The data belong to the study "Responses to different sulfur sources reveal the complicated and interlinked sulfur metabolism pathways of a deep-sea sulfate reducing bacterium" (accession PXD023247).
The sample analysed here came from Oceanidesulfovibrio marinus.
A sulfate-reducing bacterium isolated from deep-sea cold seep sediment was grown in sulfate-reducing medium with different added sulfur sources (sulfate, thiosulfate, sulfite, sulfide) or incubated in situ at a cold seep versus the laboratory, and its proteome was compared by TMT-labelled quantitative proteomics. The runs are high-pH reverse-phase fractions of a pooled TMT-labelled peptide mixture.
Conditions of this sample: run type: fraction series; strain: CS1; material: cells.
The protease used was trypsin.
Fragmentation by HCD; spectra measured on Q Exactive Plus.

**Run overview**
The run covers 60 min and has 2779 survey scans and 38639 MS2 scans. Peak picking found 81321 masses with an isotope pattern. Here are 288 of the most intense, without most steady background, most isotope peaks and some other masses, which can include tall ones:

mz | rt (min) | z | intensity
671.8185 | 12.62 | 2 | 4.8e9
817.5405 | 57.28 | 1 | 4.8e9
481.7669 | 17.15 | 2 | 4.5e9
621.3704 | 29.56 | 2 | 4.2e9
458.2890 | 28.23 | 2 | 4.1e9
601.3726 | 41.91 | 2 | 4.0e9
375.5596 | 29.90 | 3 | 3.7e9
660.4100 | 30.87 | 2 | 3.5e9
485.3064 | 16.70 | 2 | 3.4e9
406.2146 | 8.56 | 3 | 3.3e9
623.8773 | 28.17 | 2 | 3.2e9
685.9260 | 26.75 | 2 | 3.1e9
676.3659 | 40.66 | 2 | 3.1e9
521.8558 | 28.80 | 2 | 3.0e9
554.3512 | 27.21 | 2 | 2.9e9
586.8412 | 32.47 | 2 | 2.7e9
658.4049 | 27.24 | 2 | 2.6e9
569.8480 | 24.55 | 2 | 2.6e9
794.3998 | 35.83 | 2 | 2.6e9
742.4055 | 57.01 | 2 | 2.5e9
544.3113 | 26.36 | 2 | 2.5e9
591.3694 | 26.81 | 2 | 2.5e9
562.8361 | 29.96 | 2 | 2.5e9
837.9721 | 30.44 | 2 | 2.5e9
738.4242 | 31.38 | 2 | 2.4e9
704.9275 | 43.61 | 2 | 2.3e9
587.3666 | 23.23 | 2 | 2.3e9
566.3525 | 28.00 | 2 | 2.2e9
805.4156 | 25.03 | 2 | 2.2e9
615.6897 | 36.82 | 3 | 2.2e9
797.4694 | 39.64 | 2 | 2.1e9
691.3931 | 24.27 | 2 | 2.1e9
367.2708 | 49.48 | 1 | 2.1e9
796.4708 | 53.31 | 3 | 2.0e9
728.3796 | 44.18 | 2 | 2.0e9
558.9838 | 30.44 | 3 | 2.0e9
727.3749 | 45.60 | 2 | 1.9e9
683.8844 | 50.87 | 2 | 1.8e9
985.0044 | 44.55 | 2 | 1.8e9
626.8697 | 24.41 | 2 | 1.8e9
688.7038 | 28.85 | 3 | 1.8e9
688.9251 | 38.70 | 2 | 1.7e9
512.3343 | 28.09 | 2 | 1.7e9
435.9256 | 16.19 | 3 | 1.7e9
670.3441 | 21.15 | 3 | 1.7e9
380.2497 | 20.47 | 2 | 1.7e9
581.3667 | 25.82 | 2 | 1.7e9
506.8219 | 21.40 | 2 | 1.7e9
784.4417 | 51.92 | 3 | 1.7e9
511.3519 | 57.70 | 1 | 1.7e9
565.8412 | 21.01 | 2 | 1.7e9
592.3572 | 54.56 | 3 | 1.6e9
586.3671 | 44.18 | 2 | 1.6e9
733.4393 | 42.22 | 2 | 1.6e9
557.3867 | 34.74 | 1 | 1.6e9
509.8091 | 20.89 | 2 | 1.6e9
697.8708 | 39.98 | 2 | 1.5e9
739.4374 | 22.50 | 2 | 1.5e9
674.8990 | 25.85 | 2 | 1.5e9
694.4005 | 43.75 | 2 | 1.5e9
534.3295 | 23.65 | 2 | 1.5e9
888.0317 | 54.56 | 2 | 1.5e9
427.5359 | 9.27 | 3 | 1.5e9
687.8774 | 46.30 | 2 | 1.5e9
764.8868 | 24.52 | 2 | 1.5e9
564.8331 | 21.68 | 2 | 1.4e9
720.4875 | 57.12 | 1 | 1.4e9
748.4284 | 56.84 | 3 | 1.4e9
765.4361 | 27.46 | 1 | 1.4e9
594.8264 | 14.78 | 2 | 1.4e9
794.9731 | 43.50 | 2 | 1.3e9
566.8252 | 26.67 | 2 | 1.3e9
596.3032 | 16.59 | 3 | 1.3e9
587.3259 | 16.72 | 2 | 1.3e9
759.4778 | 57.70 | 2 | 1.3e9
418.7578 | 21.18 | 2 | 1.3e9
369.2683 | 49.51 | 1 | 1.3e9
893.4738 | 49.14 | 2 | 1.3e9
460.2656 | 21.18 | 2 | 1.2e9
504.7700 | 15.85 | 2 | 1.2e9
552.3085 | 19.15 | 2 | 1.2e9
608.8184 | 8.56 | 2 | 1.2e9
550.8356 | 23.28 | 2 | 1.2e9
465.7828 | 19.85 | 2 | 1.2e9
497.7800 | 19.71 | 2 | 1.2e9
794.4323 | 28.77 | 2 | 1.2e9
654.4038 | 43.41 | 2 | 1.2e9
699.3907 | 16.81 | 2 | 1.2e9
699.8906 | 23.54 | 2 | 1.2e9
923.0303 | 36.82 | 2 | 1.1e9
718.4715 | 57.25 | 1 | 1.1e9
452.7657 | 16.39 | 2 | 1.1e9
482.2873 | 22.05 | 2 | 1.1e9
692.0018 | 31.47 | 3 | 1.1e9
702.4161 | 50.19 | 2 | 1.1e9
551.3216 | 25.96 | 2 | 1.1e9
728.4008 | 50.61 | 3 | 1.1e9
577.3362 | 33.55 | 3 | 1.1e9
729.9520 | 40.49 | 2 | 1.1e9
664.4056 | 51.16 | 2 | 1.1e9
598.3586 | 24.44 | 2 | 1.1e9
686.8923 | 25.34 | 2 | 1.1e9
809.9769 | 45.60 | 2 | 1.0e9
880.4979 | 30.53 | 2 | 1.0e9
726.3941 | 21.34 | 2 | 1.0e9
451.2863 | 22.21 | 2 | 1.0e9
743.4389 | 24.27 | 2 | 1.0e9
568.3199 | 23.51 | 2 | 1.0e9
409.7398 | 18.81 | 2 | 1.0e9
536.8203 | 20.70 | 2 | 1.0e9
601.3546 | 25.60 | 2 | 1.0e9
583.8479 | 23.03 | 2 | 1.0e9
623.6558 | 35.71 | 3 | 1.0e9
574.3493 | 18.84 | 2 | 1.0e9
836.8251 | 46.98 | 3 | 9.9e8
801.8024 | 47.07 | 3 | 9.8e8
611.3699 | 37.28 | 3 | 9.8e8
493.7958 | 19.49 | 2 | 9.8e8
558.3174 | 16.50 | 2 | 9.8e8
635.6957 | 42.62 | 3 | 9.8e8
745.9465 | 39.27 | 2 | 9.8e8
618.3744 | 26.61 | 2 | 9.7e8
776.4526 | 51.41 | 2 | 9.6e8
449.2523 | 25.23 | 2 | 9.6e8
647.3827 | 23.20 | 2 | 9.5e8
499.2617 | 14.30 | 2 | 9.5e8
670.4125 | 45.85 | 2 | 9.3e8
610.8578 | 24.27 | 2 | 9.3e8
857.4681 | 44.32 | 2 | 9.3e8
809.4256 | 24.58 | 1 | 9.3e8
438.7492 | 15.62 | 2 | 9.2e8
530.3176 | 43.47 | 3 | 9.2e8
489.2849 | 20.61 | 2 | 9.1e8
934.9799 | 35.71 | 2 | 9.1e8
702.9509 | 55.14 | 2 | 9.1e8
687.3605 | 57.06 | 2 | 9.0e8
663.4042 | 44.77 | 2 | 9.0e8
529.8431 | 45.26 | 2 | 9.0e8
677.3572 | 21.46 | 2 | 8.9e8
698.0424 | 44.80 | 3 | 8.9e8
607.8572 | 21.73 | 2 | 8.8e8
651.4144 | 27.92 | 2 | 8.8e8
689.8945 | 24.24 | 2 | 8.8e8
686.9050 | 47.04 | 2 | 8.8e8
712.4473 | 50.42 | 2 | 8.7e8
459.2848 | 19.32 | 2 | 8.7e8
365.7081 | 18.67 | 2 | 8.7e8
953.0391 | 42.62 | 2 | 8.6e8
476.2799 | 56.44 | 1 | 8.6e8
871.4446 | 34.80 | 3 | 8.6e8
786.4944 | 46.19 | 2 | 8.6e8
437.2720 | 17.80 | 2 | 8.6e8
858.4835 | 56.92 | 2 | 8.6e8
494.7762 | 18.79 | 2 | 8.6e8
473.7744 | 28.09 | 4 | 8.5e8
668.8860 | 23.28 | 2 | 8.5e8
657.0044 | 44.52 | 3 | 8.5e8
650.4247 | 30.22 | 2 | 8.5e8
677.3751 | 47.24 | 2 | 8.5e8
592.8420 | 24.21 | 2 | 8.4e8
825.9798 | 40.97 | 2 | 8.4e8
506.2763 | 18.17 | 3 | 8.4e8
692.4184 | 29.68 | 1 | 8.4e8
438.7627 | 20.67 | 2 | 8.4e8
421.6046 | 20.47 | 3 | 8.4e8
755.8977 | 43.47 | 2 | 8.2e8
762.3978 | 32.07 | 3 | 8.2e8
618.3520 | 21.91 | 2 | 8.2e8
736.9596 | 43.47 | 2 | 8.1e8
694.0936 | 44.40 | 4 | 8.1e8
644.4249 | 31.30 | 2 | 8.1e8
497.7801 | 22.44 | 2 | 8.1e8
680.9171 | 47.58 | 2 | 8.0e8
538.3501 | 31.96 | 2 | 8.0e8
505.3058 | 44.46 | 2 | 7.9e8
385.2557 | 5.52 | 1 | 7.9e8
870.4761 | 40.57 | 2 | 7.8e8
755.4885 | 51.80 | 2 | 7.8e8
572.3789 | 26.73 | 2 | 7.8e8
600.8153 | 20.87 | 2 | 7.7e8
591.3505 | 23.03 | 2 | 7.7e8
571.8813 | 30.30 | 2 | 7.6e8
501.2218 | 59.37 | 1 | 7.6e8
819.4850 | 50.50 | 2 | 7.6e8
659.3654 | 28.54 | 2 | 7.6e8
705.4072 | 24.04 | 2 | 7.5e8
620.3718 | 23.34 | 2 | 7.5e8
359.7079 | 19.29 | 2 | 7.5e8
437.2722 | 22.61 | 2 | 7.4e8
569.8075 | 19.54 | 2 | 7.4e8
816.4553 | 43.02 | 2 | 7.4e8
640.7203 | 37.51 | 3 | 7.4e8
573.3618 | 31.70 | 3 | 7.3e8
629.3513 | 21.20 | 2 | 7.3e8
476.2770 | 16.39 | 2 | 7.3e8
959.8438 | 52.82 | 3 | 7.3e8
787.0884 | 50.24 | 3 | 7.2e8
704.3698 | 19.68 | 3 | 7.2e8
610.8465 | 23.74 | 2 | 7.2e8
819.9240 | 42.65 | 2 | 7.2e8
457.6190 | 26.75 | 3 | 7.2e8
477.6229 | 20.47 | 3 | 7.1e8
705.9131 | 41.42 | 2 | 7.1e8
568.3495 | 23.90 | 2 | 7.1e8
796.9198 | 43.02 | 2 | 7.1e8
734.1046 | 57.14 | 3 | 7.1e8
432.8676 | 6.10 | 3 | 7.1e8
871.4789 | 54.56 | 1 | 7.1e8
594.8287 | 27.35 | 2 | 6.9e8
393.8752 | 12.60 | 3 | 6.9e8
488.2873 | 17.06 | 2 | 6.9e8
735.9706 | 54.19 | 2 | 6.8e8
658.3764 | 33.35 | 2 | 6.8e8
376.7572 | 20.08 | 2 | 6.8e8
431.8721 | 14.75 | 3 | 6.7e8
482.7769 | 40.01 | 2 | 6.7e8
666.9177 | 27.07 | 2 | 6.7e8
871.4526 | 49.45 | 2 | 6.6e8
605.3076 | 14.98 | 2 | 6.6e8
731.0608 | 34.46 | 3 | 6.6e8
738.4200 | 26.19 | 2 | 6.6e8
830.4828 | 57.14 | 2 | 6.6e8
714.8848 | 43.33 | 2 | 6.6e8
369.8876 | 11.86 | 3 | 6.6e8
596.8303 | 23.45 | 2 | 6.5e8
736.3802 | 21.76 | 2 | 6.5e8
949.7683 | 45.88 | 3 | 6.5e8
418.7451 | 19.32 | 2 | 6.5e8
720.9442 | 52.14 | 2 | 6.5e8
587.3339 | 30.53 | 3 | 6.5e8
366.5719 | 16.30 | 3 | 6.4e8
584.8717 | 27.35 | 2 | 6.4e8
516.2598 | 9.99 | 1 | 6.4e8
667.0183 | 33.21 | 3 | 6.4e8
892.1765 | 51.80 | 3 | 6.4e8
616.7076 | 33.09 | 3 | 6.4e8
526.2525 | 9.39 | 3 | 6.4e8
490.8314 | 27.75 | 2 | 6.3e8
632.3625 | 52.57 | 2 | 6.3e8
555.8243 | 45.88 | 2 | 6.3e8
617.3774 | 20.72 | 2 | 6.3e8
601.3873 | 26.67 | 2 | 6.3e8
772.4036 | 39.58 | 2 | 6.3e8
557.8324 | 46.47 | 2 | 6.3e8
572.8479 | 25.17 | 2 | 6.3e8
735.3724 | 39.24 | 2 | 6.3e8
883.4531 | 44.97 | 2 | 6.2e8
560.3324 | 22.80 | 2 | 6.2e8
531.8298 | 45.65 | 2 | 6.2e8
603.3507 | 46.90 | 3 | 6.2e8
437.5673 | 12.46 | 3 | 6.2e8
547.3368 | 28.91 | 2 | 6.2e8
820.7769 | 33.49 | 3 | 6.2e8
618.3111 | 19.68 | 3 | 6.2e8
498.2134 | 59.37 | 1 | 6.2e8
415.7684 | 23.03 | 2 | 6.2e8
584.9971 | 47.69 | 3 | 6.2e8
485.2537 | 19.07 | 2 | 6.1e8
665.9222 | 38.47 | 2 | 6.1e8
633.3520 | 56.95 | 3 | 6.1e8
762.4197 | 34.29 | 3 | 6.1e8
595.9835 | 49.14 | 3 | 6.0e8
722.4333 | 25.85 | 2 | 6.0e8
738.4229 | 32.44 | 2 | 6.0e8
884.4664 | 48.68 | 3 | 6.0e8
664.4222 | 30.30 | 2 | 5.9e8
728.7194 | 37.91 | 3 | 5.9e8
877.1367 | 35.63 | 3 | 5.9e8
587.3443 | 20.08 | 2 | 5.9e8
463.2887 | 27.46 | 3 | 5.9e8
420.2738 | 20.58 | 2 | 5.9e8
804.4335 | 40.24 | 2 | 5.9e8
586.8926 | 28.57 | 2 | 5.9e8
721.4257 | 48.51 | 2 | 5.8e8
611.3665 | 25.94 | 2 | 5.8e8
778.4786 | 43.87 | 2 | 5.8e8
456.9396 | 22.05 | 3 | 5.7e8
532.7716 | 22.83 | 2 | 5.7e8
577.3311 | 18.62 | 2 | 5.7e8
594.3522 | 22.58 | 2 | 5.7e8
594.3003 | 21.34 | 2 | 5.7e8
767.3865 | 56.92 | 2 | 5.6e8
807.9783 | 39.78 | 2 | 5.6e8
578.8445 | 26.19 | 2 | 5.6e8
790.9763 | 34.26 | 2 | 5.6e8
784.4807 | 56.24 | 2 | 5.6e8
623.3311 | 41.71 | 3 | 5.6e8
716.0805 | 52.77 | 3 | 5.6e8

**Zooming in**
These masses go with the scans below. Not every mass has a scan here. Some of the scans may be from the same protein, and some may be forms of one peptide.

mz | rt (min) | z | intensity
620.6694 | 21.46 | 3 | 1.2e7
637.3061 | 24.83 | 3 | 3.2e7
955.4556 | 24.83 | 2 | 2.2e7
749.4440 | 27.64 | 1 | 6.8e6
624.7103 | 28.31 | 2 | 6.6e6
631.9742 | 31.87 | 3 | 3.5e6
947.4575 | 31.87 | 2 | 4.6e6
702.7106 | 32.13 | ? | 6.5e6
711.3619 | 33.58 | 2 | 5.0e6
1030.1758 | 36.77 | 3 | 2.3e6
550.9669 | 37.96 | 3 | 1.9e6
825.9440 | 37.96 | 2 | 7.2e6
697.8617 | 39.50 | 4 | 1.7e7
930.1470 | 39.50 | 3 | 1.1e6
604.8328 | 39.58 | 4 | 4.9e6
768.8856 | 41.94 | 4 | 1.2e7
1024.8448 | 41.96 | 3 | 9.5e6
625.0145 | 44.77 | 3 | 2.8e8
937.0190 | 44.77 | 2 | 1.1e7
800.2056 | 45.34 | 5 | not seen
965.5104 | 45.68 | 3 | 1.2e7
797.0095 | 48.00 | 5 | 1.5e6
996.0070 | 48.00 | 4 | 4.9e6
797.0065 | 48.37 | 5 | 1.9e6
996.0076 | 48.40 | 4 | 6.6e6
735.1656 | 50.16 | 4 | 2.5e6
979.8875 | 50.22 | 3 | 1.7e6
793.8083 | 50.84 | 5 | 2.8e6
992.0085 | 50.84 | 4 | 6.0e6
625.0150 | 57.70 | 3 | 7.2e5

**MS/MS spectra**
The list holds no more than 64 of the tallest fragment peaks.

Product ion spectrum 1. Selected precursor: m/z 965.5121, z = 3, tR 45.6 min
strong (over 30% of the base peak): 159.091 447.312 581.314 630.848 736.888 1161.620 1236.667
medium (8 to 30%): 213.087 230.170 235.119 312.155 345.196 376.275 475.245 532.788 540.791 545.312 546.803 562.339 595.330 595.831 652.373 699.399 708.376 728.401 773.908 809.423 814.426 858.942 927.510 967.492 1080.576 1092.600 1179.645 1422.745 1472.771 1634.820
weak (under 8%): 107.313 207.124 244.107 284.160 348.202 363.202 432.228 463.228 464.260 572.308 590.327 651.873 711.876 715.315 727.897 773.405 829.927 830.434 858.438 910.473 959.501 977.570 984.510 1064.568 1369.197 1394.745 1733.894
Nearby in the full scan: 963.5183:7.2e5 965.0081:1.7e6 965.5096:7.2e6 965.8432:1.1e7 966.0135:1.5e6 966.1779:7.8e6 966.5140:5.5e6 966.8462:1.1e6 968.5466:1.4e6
Best candidate: [+229.1629]-DSIYTTGLVGWPDVPHIDHDAK[+229.1629] - very high
Ion assignments:
376.28 y1
447.31 y2
562.34 y3
699.40 y4
814.43 y5
927.51 y6
464.26 y6^2
1064.57 y7
532.79 y7^2
1161.62 y8
581.31 y8^2
630.85 y9^2
1472.77 y11
736.89 y11^2
829.93 y12^2
858.44 y13^2
345.20 b1
432.23 b2
545.31 b3
708.38 b4
809.42 b5
910.47 b6
967.49 b7
1080.58 b8
1179.65 b9
1236.67 b10
1422.75 b11
1634.82 b13
1733.89 b14
984.51 b16^2
572.31 y8-H2O^2
1394.75 a11
959.50 parent-H2O^3
207.12 internal PH-CO
213.09 internal PD
235.12 internal PH
244.11 internal GW
312.16 internal PDV
348.20 internal PHI
463.23 internal PHID
715.32 internal PHIDHD
159.09 imm. W
230.17 tag ion
830.43 y12^2+i
858.94 y13^2+i

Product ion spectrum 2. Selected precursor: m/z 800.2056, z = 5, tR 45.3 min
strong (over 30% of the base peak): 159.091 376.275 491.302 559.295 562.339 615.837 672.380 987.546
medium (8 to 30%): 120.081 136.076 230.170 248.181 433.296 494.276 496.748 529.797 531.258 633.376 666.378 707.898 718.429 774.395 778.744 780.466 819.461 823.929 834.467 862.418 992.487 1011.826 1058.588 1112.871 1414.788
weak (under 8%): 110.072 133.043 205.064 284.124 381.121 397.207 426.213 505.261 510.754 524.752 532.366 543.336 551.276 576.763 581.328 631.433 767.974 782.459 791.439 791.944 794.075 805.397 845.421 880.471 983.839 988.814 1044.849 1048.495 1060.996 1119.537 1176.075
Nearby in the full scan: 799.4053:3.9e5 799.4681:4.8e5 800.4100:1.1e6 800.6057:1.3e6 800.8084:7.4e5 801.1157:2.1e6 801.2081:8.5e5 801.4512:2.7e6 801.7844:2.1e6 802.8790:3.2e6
Best candidate: [+229.1629]-ALEM[+15.9949]DGWTDDEDK[+229.1629]GTVLVGFGHNAVM[+15.9949]GVADK[+229.1629] - high
Ion assignments:
376.28 y1
491.30 y2
562.34 y3
718.43 y5
774.40 y13^2
823.93 y14^2
880.47 y15^2
983.84 y24^3
543.34 b3
805.40 b5
862.42 b6
1048.50 b7
1119.54 b16^2
1176.08 b17^2
1011.83 b24^3
1044.85 b25^3
1112.87 b27^3
1061.00 b15-H2O^2
110.07 imm. H
120.08 imm. F
159.09 imm. W
230.17 tag ion
Probable second peptide in the scan: [+229.1629]-LHADPAPGELLAPAWAGEK[+229.1629] [z=3] - y4 633.38, b4 666.38, y5 819.46, b6 834.47, y7 987.55, y8 1058.59, b12 1414.79

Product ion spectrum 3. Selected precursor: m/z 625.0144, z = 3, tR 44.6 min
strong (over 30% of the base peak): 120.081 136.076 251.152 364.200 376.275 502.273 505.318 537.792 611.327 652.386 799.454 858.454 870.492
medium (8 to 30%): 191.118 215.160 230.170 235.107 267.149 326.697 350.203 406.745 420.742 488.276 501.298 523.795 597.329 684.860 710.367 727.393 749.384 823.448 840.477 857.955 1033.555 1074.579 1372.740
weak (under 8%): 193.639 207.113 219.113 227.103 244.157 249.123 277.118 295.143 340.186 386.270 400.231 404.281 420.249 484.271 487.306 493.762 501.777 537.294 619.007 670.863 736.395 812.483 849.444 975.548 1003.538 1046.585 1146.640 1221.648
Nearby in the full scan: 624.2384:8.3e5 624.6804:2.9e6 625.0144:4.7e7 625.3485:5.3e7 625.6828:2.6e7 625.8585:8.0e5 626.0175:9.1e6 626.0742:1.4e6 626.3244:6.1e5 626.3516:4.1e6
Best candidate: [+229.1629]-RDPEIYAFFEK[+229.1629] - very high
Ion assignments:
376.28 y1
505.32 y2
652.39 y3
326.70 y3^2
799.45 y4
400.23 y4^2
870.49 y5
1033.56 y6
1146.64 y7
1372.74 y9
386.27 b1
193.64 b1^2
501.30 b2
251.15 b2^2
727.39 b4
364.20 b4^2
840.48 b5
420.74 b5^2
1003.54 b6
502.27 b6^2
1074.58 b7
537.79 b7^2
1221.65 b8
611.33 b8^2
684.86 b9^2
749.38 b10^2
487.31 y2-H2O
244.16 y2-H2O^2
484.27 b2-NH3
710.37 b4-NH3
823.45 b5-NH3
493.76 b6-NH3^2
812.48 a5
975.55 a6
1046.59 a7
619.01 parent-H2O^3
191.12 internal AF-CO
207.11 internal YA-CO
219.11 internal AF
227.10 internal PE
235.11 internal YA
249.12 internal FE-CO
267.15 internal FF-CO
277.12 internal FE
295.14 internal FF
340.19 internal PEI
120.08 imm. F
136.08 imm. Y
230.17 tag ion

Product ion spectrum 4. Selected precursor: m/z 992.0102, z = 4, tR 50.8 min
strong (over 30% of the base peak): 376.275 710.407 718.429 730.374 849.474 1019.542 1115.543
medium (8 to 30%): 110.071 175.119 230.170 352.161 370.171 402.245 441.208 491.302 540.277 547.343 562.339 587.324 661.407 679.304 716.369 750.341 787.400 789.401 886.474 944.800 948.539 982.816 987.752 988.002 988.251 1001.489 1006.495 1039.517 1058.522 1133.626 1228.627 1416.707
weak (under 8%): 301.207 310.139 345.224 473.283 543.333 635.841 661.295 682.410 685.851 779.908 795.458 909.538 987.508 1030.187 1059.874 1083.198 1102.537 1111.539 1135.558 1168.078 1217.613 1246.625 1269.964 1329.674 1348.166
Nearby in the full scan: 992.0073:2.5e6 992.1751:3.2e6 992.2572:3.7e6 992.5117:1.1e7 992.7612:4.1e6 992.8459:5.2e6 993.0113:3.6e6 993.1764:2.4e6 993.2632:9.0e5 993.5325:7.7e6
Against scan 2, the neutral mass is about 31.98 Da lighter. Shared peaks include that scan's b3, y1, y2, y3 and y5.
Best candidate: [+229.1629]-ALEMDGWTDDEDK[+229.1629]GTVLVGFGHNAVMGVADK[+229.1629] - very high
Ion assignments:
376.28 y1
491.30 y2
562.34 y3
661.41 y4
718.43 y5
849.47 y6
948.54 y7
1133.63 y9
635.84 y10^2
301.21 b1
543.33 b3
789.40 b5
1111.54 b16^2
1168.08 b17^2
1217.61 b18^2
1348.17 b21^2
1416.71 b22^2
944.80 b22^3
982.82 b23^3
1006.50 b24^3
1039.52 b25^3
1083.20 b26^3
1115.54 b8-H2O
1102.54 b16-H2O^2
987.51 parent-H2O^4
987.75 parent-NH3^4
110.07 imm. H
230.17 tag ion
988.00 parent-NH3^4+i
988.25 parent-NH3^4+2i

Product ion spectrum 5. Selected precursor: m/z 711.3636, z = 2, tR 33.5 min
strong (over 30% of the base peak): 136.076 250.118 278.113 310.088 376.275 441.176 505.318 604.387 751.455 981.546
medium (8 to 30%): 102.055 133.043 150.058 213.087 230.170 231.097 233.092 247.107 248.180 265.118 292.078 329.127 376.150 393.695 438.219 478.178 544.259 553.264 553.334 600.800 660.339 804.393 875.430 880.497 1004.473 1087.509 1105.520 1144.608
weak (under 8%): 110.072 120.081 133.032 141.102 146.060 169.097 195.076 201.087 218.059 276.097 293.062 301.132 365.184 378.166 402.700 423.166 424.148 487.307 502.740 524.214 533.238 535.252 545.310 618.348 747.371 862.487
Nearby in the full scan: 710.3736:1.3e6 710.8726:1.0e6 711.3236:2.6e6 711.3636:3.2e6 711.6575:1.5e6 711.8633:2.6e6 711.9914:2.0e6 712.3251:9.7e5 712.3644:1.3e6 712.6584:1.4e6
Best candidate: NYYTEFVEK[+229.1629] - very high
Ion assignments:
376.28 y1
505.32 y2
604.39 y3
751.46 y4
880.50 y5
981.55 y6
1144.61 y7
278.11 b2
441.18 b3
487.31 y2-H2O
862.49 y5-H2O
423.17 b3-H2O
424.15 b3-NH3
524.21 b4-H2O
250.12 a2
213.09 internal TE-H2O
231.10 internal TE
247.11 internal YT-H2O
265.12 internal YT
378.17 internal TEF
102.06 imm. E
120.08 imm. F
136.08 imm. Y
230.17 tag ion

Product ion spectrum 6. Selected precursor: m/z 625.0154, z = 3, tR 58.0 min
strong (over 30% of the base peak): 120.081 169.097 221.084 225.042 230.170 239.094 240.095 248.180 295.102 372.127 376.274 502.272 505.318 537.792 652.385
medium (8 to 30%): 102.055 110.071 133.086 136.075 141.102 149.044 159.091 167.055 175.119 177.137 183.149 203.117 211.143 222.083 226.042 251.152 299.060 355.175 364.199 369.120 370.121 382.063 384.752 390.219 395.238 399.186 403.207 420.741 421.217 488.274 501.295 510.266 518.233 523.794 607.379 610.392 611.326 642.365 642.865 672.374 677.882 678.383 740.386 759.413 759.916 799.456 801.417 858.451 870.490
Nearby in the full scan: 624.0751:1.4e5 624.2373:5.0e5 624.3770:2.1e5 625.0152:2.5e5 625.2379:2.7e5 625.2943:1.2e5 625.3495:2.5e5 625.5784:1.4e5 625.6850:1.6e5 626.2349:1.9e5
Same precursor as scan 3, but 13 min later. The peaks in common include scan 3's b6^2, b7^2, b8^2, y1, y2, y3, y4 and y5.
Best candidate: [+229.1629]-RDPEIYAFFEK[+229.1629] - very high
Ion assignments:
376.27 y1
505.32 y2
652.39 y3
799.46 y4
870.49 y5
501.30 b2
251.15 b2^2
364.20 b4^2
420.74 b5^2
502.27 b6^2
537.79 b7^2
611.33 b8^2
102.06 imm. E
120.08 imm. F
136.08 imm. Y
230.17 tag ion

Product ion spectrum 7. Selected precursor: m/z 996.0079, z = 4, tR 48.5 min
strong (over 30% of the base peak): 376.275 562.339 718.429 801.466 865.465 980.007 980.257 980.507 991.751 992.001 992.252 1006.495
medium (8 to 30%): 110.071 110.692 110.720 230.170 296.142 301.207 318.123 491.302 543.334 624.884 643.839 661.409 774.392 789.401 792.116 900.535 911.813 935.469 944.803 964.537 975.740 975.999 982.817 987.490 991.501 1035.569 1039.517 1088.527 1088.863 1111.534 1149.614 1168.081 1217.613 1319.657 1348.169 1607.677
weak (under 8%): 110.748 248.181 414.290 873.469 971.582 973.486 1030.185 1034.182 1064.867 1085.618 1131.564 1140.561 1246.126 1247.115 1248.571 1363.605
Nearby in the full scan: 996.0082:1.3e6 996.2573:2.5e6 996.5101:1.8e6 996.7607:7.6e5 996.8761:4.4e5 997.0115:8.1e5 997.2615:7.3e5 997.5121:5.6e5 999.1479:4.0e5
Compared with scan 2, this peptide measures about 15.99 Da lighter. Shared peaks include scan 2's b3, y1, y2, y3, y5 and y13^2. Shifted by that mass, divided by the ion's charge: scan 2's b5 to 789.40, b16^2 to 1111.53, b17^2 to 1168.08, b24^3 to 1006.50, b25^3 to 1039.52.
Best candidate: [+229.1629]-ALEMDGWTDDEDK[+229.1629]GTVLVGFGHNAVM[+15.9949]GVADK[+229.1629] - very high
Ion assignments:
376.28 y1
491.30 y2
562.34 y3
661.41 y4
718.43 y5
865.47 y6
964.54 y7
1035.57 y8
1149.61 y9
643.84 y10^2
774.39 y13^2
792.12 y19^3
873.47 y21^3
911.81 y22^3
1064.87 y26^3
301.21 b1
414.29 b2
543.33 b3
789.40 b5
1248.57 b9
1363.61 b10
1607.68 b12
1111.53 b16^2
1168.08 b17^2
1217.61 b18^2
1246.13 b19^2
1319.66 b20^2
1348.17 b21^2
944.80 b22^3
982.82 b23^3
1006.50 b24^3
1039.52 b25^3
1088.53 b26^3
1140.56 b28^3
801.47 y6-CH4SO
900.54 y7-CH4SO
1085.62 y9-CH4SO
980.01 parent-CH4SO^4
991.50 parent-H2O^4
991.75 parent-NH3^4
110.07 imm. H
230.17 tag ion
980.26 parent-CH4SO^4+i
980.51 parent-CH4SO^4+2i
992.00 parent-NH3^4+i
992.25 parent-NH3^4+2i
1088.86 b26^3+i

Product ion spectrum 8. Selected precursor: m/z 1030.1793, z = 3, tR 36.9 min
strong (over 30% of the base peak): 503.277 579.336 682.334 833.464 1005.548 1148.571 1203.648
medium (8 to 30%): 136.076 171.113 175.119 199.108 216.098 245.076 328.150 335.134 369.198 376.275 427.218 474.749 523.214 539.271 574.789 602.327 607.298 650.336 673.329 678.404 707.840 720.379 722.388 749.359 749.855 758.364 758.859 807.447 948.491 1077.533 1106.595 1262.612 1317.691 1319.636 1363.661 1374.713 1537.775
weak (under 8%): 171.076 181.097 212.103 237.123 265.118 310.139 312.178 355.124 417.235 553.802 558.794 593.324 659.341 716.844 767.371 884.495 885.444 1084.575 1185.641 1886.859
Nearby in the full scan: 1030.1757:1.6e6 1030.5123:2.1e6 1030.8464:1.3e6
Best candidate: [+229.1629]-TM[+15.9949]ELLDEANTSTYGNPTPTEVPLGHR - very high
Ion assignments:
175.12 y1
312.18 y2
369.20 y3
579.34 y5
678.40 y6
807.45 y7
1005.55 y9
503.28 y9^2
1106.60 y10
553.80 y10^2
1203.65 y11
602.33 y11^2
1317.69 y12
1374.71 y13
1537.78 y14
607.30 b3
720.38 b4
833.46 b5
948.49 b6
1077.53 b7
1148.57 b8
1262.61 b9
1363.66 b10
1185.64 y11-H2O
593.32 y11-H2O^2
884.50 b6-CH4SO
1084.58 b8-CH4SO
171.11 internal LG
181.10 internal PT-H2O
199.11 internal PT
212.10 internal NP
216.10 internal NT
237.12 internal TY-CO
245.08 internal DE
265.12 internal TY
310.14 internal PTE-H2O
328.15 internal PTE
335.13 internal YGN
427.22 internal PTEV
136.08 imm. Y

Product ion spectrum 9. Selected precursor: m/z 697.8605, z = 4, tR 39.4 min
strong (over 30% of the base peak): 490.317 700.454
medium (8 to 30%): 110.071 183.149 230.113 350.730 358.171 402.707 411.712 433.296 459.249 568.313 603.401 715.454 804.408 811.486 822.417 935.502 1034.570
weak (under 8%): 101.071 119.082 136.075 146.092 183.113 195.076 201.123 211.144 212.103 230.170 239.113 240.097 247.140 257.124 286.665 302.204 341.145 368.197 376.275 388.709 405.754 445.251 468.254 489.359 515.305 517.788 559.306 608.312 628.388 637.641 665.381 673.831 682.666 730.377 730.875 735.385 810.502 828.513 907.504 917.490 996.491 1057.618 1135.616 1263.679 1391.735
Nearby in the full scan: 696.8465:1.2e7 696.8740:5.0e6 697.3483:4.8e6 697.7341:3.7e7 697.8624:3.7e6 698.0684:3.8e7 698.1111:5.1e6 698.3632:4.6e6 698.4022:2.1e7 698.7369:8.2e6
Best candidate: [+229.1629]-GIDIYTHGEMIPC[+57.0215]HGYPELK[+229.1629] - high
Ion assignments:
376.28 y1
489.36 y2
715.45 y4
515.31 b3
628.39 b4
608.31 b9^2
673.83 b10^2
730.38 b11^2
637.64 b15^3
110.07 imm. H
136.08 imm. Y
230.17 tag ion
730.88 b11^2+i
Probable second peptide in the scan: [+229.1629]-STGPYSLVTQQPLGGK[+229.1629] [z=3] - y2 433.30, y3 490.32, y4 603.40, y5 700.45, b5 735.39, b6 822.42, y6 828.51, b7 935.50, b8 1034.57, y8 1057.62, b9 1135.62, b10 1263.68, b11 1391.74

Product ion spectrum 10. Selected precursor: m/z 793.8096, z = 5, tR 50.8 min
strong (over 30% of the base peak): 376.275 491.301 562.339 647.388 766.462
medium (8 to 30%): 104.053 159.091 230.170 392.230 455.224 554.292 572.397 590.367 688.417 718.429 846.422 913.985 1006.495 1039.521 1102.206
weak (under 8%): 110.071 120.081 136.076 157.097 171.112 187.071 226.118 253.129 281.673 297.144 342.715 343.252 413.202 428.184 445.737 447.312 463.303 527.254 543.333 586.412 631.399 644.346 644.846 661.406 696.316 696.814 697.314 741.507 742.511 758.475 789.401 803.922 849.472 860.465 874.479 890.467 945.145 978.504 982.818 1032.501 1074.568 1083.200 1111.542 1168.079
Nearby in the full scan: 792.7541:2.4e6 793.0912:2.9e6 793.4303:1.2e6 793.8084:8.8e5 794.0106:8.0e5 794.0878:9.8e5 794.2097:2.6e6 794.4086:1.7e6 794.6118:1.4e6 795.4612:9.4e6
The same neutral mass as scan 4, in a different charge state and at about the same time. Shared peaks include that scan's b25^3, b26^3, y1, y2, y3, y4, y5 and y6.
Best candidate: [+229.1629]-ALEMDGWTDDEDK[+229.1629]GTVLVGFGHNAVMGVADK[+229.1629] - high
Ion assignments:
376.28 y1
491.30 y2
562.34 y3
281.67 y3^2
661.41 y4
718.43 y5
849.47 y6
978.50 y24^3
543.33 b3
789.40 b5
846.42 b6
1032.50 b7
1111.54 b16^2
1168.08 b17^2
982.82 b23^3
1006.50 b24^3
1039.52 b25^3
1083.20 b26^3
1102.21 b27^3
157.10 internal VG
171.11 internal AV
187.07 internal AD
104.05 imm. M
110.07 imm. H
120.08 imm. F
159.09 imm. W
230.17 tag ion

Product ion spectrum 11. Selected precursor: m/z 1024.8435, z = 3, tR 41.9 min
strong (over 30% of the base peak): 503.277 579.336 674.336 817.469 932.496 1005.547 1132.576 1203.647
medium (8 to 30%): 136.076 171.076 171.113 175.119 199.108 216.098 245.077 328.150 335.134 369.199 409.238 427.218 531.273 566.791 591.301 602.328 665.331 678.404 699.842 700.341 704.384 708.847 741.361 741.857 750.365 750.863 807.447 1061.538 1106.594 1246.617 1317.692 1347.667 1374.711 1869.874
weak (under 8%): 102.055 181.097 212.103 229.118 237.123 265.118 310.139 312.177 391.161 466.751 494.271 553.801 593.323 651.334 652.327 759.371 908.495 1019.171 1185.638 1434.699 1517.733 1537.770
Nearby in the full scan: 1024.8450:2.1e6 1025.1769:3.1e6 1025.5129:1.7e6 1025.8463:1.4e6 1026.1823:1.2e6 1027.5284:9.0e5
Relative to scan 8, the neutral mass is about 16.01 Da lighter. Shared peaks include that scan's y9^2, y10, y10^2, y11, y11^2, y12, y13 and y14. Shifted by that mass: scan 8's b3 to 591.30, b4 to 704.38, b5 to 817.47, b6 to 932.50, b7 to 1061.54.
Best candidate: [+229.1629]-TMELLDEANTSTYGNPTPTEVPLGHR - very high
Ion assignments:
175.12 y1
312.18 y2
369.20 y3
579.34 y5
678.40 y6
807.45 y7
908.50 y8
1005.55 y9
503.28 y9^2
1106.59 y10
553.80 y10^2
1203.65 y11
602.33 y11^2
1317.69 y12
1374.71 y13
1537.77 y14
591.30 b3
704.38 b4
817.47 b5
932.50 b6
1061.54 b7
1132.58 b8
1246.62 b9
1347.67 b10
1434.70 b11
1869.87 b15
494.27 y9-H2O^2
1185.64 y11-H2O
593.32 y11-H2O^2
1517.73 b12-H2O
1019.17 parent-NH3^3
171.11 internal LG
181.10 internal PT-H2O
199.11 internal PT
212.10 internal NP
216.10 internal NT
229.12 internal LD
237.12 internal TY-CO
245.08 internal DE
265.12 internal TY
310.14 internal PTE-H2O
328.15 internal PTE
335.13 internal YGN
427.22 internal PTEV
102.06 imm. E
136.08 imm. Y

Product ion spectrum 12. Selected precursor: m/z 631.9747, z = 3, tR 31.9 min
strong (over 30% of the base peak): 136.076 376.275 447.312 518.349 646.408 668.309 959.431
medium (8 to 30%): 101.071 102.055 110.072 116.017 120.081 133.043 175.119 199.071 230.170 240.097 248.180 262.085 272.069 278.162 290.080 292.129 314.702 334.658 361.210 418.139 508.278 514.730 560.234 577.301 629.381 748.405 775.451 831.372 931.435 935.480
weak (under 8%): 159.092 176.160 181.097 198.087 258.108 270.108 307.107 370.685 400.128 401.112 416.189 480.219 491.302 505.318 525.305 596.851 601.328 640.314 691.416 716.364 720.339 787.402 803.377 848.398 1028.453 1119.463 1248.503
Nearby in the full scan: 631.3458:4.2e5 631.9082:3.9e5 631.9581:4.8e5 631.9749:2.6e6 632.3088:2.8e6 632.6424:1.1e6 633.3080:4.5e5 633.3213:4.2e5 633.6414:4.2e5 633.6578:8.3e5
Best candidate: [+229.1629]-MFC[+57.0215]YQC[+57.0215]EQAAK[+229.1629] - very high
Ion assignments:
376.28 y1
447.31 y2
518.35 y3
646.41 y4
775.45 y5
935.48 y6
361.21 b1
508.28 b2
668.31 b3
831.37 b4
959.43 b5
1119.46 b6
1248.50 b7
629.38 y4-NH3
640.31 a3
803.38 a4
931.44 a5
240.10 internal EQ-H2O
258.11 internal EQ
262.09 internal C[+57.0215]E-CO
272.07 internal C[+57.0215]E-H2O
290.08 internal C[+57.0215]E
292.13 internal YQ
400.13 internal QC[+57.0215]E-H2O
418.14 internal QC[+57.0215]E
101.07 imm. Q
102.06 imm. E
120.08 imm. F
133.04 imm. C(cam)
136.08 imm. Y
230.17 tag ion

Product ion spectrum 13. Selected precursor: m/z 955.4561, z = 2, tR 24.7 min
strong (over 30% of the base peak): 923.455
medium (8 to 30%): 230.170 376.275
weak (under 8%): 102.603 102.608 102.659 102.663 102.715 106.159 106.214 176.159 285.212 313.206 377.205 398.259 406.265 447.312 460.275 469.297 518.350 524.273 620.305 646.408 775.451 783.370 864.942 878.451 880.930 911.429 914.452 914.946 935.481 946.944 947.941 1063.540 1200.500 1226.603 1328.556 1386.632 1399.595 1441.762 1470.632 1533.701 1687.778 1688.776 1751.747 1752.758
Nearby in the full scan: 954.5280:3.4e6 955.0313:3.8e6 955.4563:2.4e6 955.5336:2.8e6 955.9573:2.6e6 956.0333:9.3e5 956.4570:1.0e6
Compared with scan 12, the neutral mass is about 16.00 Da heavier. The peaks in common include that scan's y1, y2, y3, y4, y5 and y6. Moved by the same mass: that scan's b1 to 377.21, b2 to 524.27.
Best candidate: [+229.1629]-M[+15.9949]FC[+57.0215]YQC[+57.0215]EQAAK[+229.1629] - very high
Ion assignments:
376.28 y1
447.31 y2
518.35 y3
646.41 y4
775.45 y5
935.48 y6
1063.54 y7
1226.60 y8
1386.63 y9
1533.70 y10
377.21 b1
524.27 b2
460.28 b2-CH4SO
620.31 b3-CH4SO
783.37 b4-CH4SO
911.43 b5-CH4SO
1200.50 b7-CH4SO
1328.56 b8-CH4SO
1399.60 b9-CH4SO
1470.63 b10-CH4SO
923.46 parent-CH4SO^2
946.94 parent-NH3^2
230.17 tag ion

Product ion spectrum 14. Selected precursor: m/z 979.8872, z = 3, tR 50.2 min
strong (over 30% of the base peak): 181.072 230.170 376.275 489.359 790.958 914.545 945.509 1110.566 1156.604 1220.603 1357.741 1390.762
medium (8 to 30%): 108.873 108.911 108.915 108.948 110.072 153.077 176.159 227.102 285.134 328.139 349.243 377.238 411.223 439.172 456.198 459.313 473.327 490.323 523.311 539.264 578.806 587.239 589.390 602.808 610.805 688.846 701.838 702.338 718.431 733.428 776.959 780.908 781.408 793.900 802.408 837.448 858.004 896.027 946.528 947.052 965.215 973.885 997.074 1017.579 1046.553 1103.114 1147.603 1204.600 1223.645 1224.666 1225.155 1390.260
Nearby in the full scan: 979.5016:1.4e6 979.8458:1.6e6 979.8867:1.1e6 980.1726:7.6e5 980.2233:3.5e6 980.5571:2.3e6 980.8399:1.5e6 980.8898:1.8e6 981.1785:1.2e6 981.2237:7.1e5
Best candidate: [+229.1629]-FLVENYDIK[+229.1629]PITTPDEDLK[+229.1629] - very high
Ion assignments:
376.28 y1
489.36 y2
733.43 y4
945.51 y6
1046.55 y7
1147.60 y8
1357.74 y10
858.00 y11^2
914.55 y12^2
1224.67 y17^2
377.24 b1
490.32 b2
589.39 b3
718.43 b4
1110.57 b7
1223.65 b8
790.96 b9^2
896.03 b11^2
997.07 b13^2
1103.11 b15^2
1225.16 b17^2
349.24 a1
973.89 parent-H2O^3
230.17 tag ion

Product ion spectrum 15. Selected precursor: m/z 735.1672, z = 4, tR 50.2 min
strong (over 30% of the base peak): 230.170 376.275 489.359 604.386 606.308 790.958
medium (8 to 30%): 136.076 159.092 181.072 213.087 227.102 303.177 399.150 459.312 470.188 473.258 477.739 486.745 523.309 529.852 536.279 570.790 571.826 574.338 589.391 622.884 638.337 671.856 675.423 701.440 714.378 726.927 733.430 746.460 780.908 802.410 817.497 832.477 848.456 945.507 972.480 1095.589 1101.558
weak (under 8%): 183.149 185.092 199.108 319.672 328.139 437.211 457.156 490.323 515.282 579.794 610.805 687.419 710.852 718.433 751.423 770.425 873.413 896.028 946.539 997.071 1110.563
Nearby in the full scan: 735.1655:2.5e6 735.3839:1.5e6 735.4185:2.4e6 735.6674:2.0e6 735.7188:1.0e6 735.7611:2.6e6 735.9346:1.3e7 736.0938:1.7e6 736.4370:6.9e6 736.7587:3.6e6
The same neutral mass as scan 14, at another charge and at about the same time. Recurring here: that scan's b7, b9^2, b11^2, b13^2, y1, y2, y4 and y6.
Best candidate: [+229.1629]-FLVENYDIK[+229.1629]PITTPDEDLK[+229.1629] - very high
Ion assignments:
376.28 y1
489.36 y2
604.39 y3
733.43 y4
848.46 y5
945.51 y6
473.26 y6^2
490.32 b2
589.39 b3
718.43 b4
832.48 b5
1110.56 b7
790.96 b9^2
896.03 b11^2
997.07 b13^2
457.16 internal PDED
136.08 imm. Y
230.17 tag ion

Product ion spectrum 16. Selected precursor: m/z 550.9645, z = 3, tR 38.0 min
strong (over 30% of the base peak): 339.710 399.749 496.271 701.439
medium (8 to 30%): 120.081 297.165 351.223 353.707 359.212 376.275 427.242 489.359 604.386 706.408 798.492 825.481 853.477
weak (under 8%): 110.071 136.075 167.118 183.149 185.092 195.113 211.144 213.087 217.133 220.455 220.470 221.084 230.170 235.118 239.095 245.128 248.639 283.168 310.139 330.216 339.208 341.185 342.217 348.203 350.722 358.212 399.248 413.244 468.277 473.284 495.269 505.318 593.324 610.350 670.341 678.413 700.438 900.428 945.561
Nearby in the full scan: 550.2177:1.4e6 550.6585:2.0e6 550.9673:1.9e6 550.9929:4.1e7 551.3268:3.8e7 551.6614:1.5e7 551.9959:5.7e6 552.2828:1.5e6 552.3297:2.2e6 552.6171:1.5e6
Compared with scan 5, the neutral mass is about 229.16 Da heavier. Recurring here: scan 5's y1, y2 and y3. Moved by the same mass: that scan's b3 to 670.34.
Best candidate: [+229.1629]-NYYTEFVEK[+229.1629] - high
Ion assignments:
376.28 y1
505.32 y2
604.39 y3
670.34 b3
900.43 b5
120.08 imm. F
136.08 imm. Y
230.17 tag ion
Probable second peptide in the scan: [+229.1629]-EHPLFPPDLK[+229.1629] [z=3] - y2 489.36, b2 496.27, b3 593.32, y4 701.44, b4 706.41, y5 798.49, b5 853.48, y6 945.56

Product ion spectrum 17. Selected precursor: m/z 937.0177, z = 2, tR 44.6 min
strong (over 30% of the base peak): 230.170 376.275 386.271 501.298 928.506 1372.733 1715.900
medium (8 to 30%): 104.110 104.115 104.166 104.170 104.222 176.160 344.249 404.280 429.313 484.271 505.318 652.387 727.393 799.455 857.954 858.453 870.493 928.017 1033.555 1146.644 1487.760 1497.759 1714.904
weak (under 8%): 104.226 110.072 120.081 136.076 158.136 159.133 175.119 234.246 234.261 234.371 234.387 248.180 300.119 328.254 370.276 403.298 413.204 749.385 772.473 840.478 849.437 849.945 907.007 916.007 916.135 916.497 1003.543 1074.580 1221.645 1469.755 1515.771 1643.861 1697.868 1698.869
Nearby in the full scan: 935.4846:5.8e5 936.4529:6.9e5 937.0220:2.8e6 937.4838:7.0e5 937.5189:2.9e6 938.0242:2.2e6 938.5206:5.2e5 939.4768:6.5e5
The same neutral mass as scan 3, in a different charge state and at about the same time. Shared peaks include that scan's y1, y2, y3, y4, y5, y6, y7 and y9.
Best candidate: [+229.1629]-RDPEIYAFFEK[+229.1629] - very high
Ion assignments:
376.28 y1
505.32 y2
652.39 y3
799.46 y4
870.49 y5
1033.56 y6
1146.64 y7
1372.73 y9
1487.76 y10
386.27 b1
501.30 b2
727.39 b4
840.48 b5
1003.54 b6
1074.58 b7
1221.65 b8
1497.76 b10
749.39 b10^2
1469.76 y10-H2O
484.27 b2-NH3
928.02 parent-H2O^2
928.51 parent-NH3^2
120.08 imm. F
136.08 imm. Y
230.17 tag ion

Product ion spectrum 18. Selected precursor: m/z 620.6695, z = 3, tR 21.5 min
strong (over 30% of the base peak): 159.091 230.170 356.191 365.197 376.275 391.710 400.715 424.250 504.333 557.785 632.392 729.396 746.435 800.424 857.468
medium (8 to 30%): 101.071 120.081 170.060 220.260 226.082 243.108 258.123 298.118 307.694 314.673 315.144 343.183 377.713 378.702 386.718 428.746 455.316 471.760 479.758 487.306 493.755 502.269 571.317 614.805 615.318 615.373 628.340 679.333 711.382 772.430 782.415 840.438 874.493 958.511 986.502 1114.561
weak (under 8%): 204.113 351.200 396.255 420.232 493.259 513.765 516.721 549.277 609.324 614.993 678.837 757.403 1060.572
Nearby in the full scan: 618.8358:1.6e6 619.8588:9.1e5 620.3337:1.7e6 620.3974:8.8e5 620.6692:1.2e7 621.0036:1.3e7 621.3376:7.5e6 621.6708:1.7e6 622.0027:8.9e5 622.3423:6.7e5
Best candidate: [+229.1629]-GHFGTAWQNQQK[+229.1629] - very high
Ion assignments:
376.28 y1
504.33 y2
632.39 y3
746.44 y4
874.49 y5
1060.57 y6
424.25 b2
571.32 b3
628.34 b4
314.67 b4^2
365.20 b5^2
800.42 b6
400.72 b6^2
986.50 b7
493.76 b7^2
1114.56 b8
557.79 b8^2
614.81 b9^2
678.84 b10^2
487.31 y2-NH3
857.47 y5-NH3
711.38 b5-H2O
356.19 b5-H2O^2
782.42 b6-H2O
391.71 b6-H2O^2
396.26 a2
772.43 a6
958.51 a7
614.99 parent-NH3^3
243.11 internal QN
258.12 internal AW
315.14 internal WQ
101.07 imm. Q
120.08 imm. F
159.09 imm. W
230.17 tag ion
679.33 b10^2+i

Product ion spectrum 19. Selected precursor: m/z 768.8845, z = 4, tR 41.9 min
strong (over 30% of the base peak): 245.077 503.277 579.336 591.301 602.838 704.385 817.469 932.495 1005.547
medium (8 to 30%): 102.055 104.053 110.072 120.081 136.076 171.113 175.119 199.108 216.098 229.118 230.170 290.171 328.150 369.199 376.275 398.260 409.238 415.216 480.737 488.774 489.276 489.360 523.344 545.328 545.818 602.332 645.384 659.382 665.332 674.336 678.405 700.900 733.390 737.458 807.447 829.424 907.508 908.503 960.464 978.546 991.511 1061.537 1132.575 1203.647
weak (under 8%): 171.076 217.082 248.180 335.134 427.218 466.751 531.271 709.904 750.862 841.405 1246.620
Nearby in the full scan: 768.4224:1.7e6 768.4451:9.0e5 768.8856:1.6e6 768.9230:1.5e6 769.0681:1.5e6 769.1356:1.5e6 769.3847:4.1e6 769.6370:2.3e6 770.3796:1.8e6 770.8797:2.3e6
Same neutral mass as scan 11, in a different charge state and at about the same time. Recurring here: that scan's y5, y6, y7, y8, y9, y9^2, y11 and y11^2.
Best candidate: [+229.1629]-TMELLDEANTSTYGNPTPTEVPLGHR - very high
Ion assignments:
175.12 y1
369.20 y3
579.34 y5
290.17 y5^2
678.41 y6
807.45 y7
908.50 y8
1005.55 y9
503.28 y9^2
1203.65 y11
602.33 y11^2
591.30 b3
704.39 b4
817.47 b5
932.50 b6
1061.54 b7
1132.58 b8
1246.62 b9
171.11 internal LG
199.11 internal PT
216.10 internal NT
217.08 internal DE-CO
229.12 internal LD
245.08 internal DE
328.15 internal PTE
335.13 internal YGN
427.22 internal PTEV
102.06 imm. E
104.05 imm. M
110.07 imm. H
136.08 imm. Y
230.17 tag ion

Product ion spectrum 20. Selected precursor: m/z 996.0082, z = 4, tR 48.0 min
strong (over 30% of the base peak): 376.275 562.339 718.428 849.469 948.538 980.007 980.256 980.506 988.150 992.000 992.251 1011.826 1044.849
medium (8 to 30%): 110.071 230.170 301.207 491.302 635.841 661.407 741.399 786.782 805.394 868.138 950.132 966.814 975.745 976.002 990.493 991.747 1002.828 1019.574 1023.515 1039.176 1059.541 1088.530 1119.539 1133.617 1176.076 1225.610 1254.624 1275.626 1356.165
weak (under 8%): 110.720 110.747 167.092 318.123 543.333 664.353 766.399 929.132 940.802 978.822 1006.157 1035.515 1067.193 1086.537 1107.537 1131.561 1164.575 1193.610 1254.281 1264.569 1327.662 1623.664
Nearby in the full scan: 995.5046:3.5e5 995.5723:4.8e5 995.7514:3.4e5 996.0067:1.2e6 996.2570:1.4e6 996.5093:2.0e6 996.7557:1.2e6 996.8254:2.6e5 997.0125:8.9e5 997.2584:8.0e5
Same precursor as scan 7. A modification may sit on another residue here, which would move the fragments between the two sites. The peaks in common include that scan's b1, b3, b26^3, y1, y2, y3, y4 and y5.
Best candidate: [+229.1629]-ALEM[+15.9949]DGWTDDEDK[+229.1629]GTVLVGFGHNAVMGVADK[+229.1629] - very high
Ion assignments:
376.28 y1
491.30 y2
562.34 y3
661.41 y4
718.43 y5
849.47 y6
948.54 y7
1019.57 y8
1133.62 y9
635.84 y10^2
664.35 y11^2
766.40 y13^2
786.78 y19^3
868.14 y21^3
1059.54 y26^3
301.21 b1
543.33 b3
805.39 b5
1264.57 b9
1623.66 b12
1119.54 b16^2
1176.08 b17^2
1225.61 b18^2
1327.66 b20^2
1356.17 b21^2
950.13 b22^3
988.15 b23^3
1011.83 b24^3
1044.85 b25^3
1088.53 b26^3
1107.54 b27^3
741.40 b5-CH4SO
980.01 parent-CH4SO^4
991.75 parent-NH3^4
110.07 imm. H
230.17 tag ion
980.26 parent-CH4SO^4+i
980.51 parent-CH4SO^4+2i
992.00 parent-NH3^4+i
992.25 parent-NH3^4+2i

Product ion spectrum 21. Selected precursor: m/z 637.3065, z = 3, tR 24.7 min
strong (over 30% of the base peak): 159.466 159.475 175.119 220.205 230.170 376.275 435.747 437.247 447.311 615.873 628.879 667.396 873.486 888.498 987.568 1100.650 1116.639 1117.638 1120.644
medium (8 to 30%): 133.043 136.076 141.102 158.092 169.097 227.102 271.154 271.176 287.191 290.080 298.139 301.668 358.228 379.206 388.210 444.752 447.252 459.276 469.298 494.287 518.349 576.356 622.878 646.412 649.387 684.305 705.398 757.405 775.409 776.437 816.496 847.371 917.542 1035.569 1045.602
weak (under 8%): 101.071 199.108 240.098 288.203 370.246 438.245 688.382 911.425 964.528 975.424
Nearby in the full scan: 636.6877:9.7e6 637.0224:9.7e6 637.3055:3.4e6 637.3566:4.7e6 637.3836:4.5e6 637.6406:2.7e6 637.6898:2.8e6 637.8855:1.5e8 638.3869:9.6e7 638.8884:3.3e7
Same neutral mass as scan 13, at another charge and at about the same time. Shared peaks include scan 13's y1, y2, y3 and y4.
Best candidate: [+229.1629]-M[+15.9949]FC[+57.0215]YQC[+57.0215]EQAAK[+229.1629] - high
Ion assignments:
376.28 y1
447.31 y2
518.35 y3
646.41 y4
684.31 b3
847.37 b4
975.42 b5
911.43 b5-CH4SO
101.07 imm. Q
133.04 imm. C(cam)
136.08 imm. Y
230.17 tag ion
Probable second peptide in the scan: [+229.1629]-GATTQSLVIR [z=2] - y1 175.12, y2 288.20, b2 358.23, b3 459.28, b5 688.38, b6 775.41, y7 816.50, b7 888.50, y8 917.54, b8 987.57, b9 1100.65

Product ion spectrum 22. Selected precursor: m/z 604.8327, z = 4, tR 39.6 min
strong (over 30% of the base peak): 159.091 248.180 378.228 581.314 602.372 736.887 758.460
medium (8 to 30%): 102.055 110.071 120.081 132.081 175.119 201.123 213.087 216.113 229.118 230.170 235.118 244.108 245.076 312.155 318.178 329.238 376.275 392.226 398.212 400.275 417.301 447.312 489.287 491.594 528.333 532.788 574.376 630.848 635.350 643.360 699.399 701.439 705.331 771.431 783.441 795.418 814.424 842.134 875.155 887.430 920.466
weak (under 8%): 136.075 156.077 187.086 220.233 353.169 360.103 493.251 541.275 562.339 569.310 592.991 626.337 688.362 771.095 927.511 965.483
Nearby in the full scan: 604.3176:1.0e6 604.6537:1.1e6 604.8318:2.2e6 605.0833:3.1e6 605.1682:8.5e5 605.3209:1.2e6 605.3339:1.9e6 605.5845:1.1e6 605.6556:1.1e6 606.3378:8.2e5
Against scan 1, this peptide measures about 478.21 Da lighter. Recurring here: scan 1's y3, y4, y5, y6, y7^2, y8^2, y9^2 and y11^2. Shifted by that mass: that scan's b7 to 489.29 (b3 here), b8 to 602.37 (b4 here), b9 to 701.44 (b5 here), b10 to 758.46 (b6 here).
Best candidate: [+229.1629]-TTGLVGWPDVPHIDHDAK[+229.1629] - very high
Ion assignments:
376.28 y1
447.31 y2
562.34 y3
699.40 y4
814.42 y5
927.51 y6
532.79 y7^2
581.31 y8^2
630.85 y9^2
688.36 y10^2
736.89 y11^2
491.59 y11^3
489.29 b3
602.37 b4
701.44 b5
758.46 b6
574.38 a4
201.12 internal ID-CO
213.09 internal PD
216.11 internal GW-CO
229.12 internal ID
235.12 internal PH
244.11 internal GW
312.16 internal PDV
110.07 imm. H
159.09 imm. W
230.17 tag ion

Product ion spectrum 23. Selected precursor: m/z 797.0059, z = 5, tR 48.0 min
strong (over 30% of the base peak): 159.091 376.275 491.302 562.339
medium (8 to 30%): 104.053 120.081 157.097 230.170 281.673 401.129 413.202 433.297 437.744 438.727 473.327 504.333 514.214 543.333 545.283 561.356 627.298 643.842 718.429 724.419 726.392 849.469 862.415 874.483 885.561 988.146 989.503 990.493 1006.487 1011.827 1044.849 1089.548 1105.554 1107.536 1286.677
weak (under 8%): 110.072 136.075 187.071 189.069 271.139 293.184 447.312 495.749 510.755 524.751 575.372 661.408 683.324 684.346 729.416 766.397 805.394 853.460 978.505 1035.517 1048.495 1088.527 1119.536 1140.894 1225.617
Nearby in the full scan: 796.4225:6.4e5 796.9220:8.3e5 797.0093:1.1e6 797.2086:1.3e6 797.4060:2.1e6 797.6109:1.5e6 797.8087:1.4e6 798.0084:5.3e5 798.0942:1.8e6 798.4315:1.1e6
Same neutral mass as scan 7, at another charge and at about the same time. A modification may sit on another residue here, which would move the fragments between the two sites. Recurring here: scan 7's b3, b26^3, y1, y2, y3, y4 and y5.
Best candidate: [+229.1629]-ALEM[+15.9949]DGWTDDEDK[+229.1629]GTVLVGFGHNAVMGVADK[+229.1629] - high
Ion assignments:
376.28 y1
491.30 y2
562.34 y3
281.67 y3^2
661.41 y4
718.43 y5
849.47 y6
766.40 y13^2
978.51 y24^3
543.33 b3
805.39 b5
862.42 b6
1048.50 b7
1119.54 b16^2
1225.62 b18^2
988.15 b23^3
1011.83 b24^3
1044.85 b25^3
1088.53 b26^3
1107.54 b27^3
157.10 internal VG
187.07 internal AD
189.07 internal MG
104.05 imm. M
110.07 imm. H
120.08 imm. F
159.09 imm. W
230.17 tag ion

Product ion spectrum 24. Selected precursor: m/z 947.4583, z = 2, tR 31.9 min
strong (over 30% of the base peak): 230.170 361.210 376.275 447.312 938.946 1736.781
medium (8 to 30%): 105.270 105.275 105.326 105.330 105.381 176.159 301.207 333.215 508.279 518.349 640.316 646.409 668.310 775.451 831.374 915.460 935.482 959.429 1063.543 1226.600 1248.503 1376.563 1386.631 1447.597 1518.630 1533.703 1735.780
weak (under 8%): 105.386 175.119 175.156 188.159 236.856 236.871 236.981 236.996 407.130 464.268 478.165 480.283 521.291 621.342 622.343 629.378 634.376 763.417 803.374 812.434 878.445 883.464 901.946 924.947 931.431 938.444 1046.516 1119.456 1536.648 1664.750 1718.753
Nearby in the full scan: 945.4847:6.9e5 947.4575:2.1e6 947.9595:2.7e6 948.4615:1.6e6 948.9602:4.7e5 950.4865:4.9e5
Same neutral mass as scan 12, in a different charge state and at about the same time. The peaks in common include that scan's b6, b7, y1, y2, y3, y4, y5 and y6.
Best candidate: [+229.1629]-MFC[+57.0215]YQC[+57.0215]EQAAK[+229.1629] - very high
Ion assignments:
376.28 y1
447.31 y2
518.35 y3
646.41 y4
775.45 y5
935.48 y6
1063.54 y7
1226.60 y8
1386.63 y9
1533.70 y10
361.21 b1
508.28 b2
668.31 b3
831.37 b4
959.43 b5
1119.46 b6
1248.50 b7
1376.56 b8
1447.60 b9
1518.63 b10
629.38 y4-NH3
1046.52 y7-NH3
333.22 a1
480.28 a2
640.32 a3
803.37 a4
931.43 a5
938.44 parent-H2O^2
938.95 parent-NH3^2
230.17 tag ion

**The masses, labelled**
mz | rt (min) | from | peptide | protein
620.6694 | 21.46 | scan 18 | [+229.1629]-GHFGTAWQNQQK[+229.1629] | priS
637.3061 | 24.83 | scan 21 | [+229.1629]-M[+15.9949]FC[+57.0215]YQC[+57.0215]EQAAK[+229.1629] | priS
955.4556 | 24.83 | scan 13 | [+229.1629]-M[+15.9949]FC[+57.0215]YQC[+57.0215]EQAAK[+229.1629] | priS
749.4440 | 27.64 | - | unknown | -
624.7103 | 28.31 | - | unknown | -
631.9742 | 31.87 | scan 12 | [+229.1629]-MFC[+57.0215]YQC[+57.0215]EQAAK[+229.1629] | priS
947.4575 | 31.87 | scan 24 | [+229.1629]-MFC[+57.0215]YQC[+57.0215]EQAAK[+229.1629] | priS
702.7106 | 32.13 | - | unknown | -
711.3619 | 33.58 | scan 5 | NYYTEFVEK[+229.1629] | priS
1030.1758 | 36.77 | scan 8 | [+229.1629]-TM[+15.9949]ELLDEANTSTYGNPTPTEVPLGHR | priS
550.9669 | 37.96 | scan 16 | [+229.1629]-NYYTEFVEK[+229.1629] | priS
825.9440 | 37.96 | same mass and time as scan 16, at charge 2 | [+229.1629]-NYYTEFVEK[+229.1629] | priS
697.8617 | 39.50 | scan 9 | [+229.1629]-GIDIYTHGEMIPC[+57.0215]HGYPELK[+229.1629] | priS
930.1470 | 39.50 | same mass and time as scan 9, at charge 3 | [+229.1629]-GIDIYTHGEMIPC[+57.0215]HGYPELK[+229.1629] | priS
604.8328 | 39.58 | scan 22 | [+229.1629]-TTGLVGWPDVPHIDHDAK[+229.1629] | priS
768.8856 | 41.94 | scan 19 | [+229.1629]-TMELLDEANTSTYGNPTPTEVPLGHR | priS
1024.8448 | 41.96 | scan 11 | [+229.1629]-TMELLDEANTSTYGNPTPTEVPLGHR | priS
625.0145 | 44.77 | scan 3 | [+229.1629]-RDPEIYAFFEK[+229.1629] | priS
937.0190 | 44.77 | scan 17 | [+229.1629]-RDPEIYAFFEK[+229.1629] | priS
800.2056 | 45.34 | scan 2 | [+229.1629]-ALEM[+15.9949]DGWTDDEDK[+229.1629]GTVLVGFGHNAVM[+15.9949]GVADK[+229.1629] | priS
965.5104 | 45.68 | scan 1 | [+229.1629]-DSIYTTGLVGWPDVPHIDHDAK[+229.1629] | priS
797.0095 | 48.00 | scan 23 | [+229.1629]-ALEM[+15.9949]DGWTDDEDK[+229.1629]GTVLVGFGHNAVMGVADK[+229.1629] | priS
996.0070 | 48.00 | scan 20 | [+229.1629]-ALEM[+15.9949]DGWTDDEDK[+229.1629]GTVLVGFGHNAVMGVADK[+229.1629] | priS
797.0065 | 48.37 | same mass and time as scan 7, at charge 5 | [+229.1629]-ALEMDGWTDDEDK[+229.1629]GTVLVGFGHNAVM[+15.9949]GVADK[+229.1629] | priS
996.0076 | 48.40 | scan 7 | [+229.1629]-ALEMDGWTDDEDK[+229.1629]GTVLVGFGHNAVM[+15.9949]GVADK[+229.1629] | priS
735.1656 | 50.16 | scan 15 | [+229.1629]-FLVENYDIK[+229.1629]PITTPDEDLK[+229.1629] | priS
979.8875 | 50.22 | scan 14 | [+229.1629]-FLVENYDIK[+229.1629]PITTPDEDLK[+229.1629] | priS
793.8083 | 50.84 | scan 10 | [+229.1629]-ALEMDGWTDDEDK[+229.1629]GTVLVGFGHNAVMGVADK[+229.1629] | priS
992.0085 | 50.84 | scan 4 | [+229.1629]-ALEMDGWTDDEDK[+229.1629]GTVLVGFGHNAVMGVADK[+229.1629] | priS
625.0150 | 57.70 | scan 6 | [+229.1629]-RDPEIYAFFEK[+229.1629] | priS

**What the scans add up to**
- Scans 1, 2, 3, 4, 5, 6, 7, 8, 9, 10, 11, 12, 13, 14, 15, 16, 17, 18, 19, 20, 21, 22, 23 and 24: 10 peptides of Hydroxylamine reductase (priS, A0ABX6NGL5). These scans cover residues 1-11, 169-179, 209-234, 260-279, 286-297, 322-343, 355-385, 412-420 and 526-544 of its 551 residues.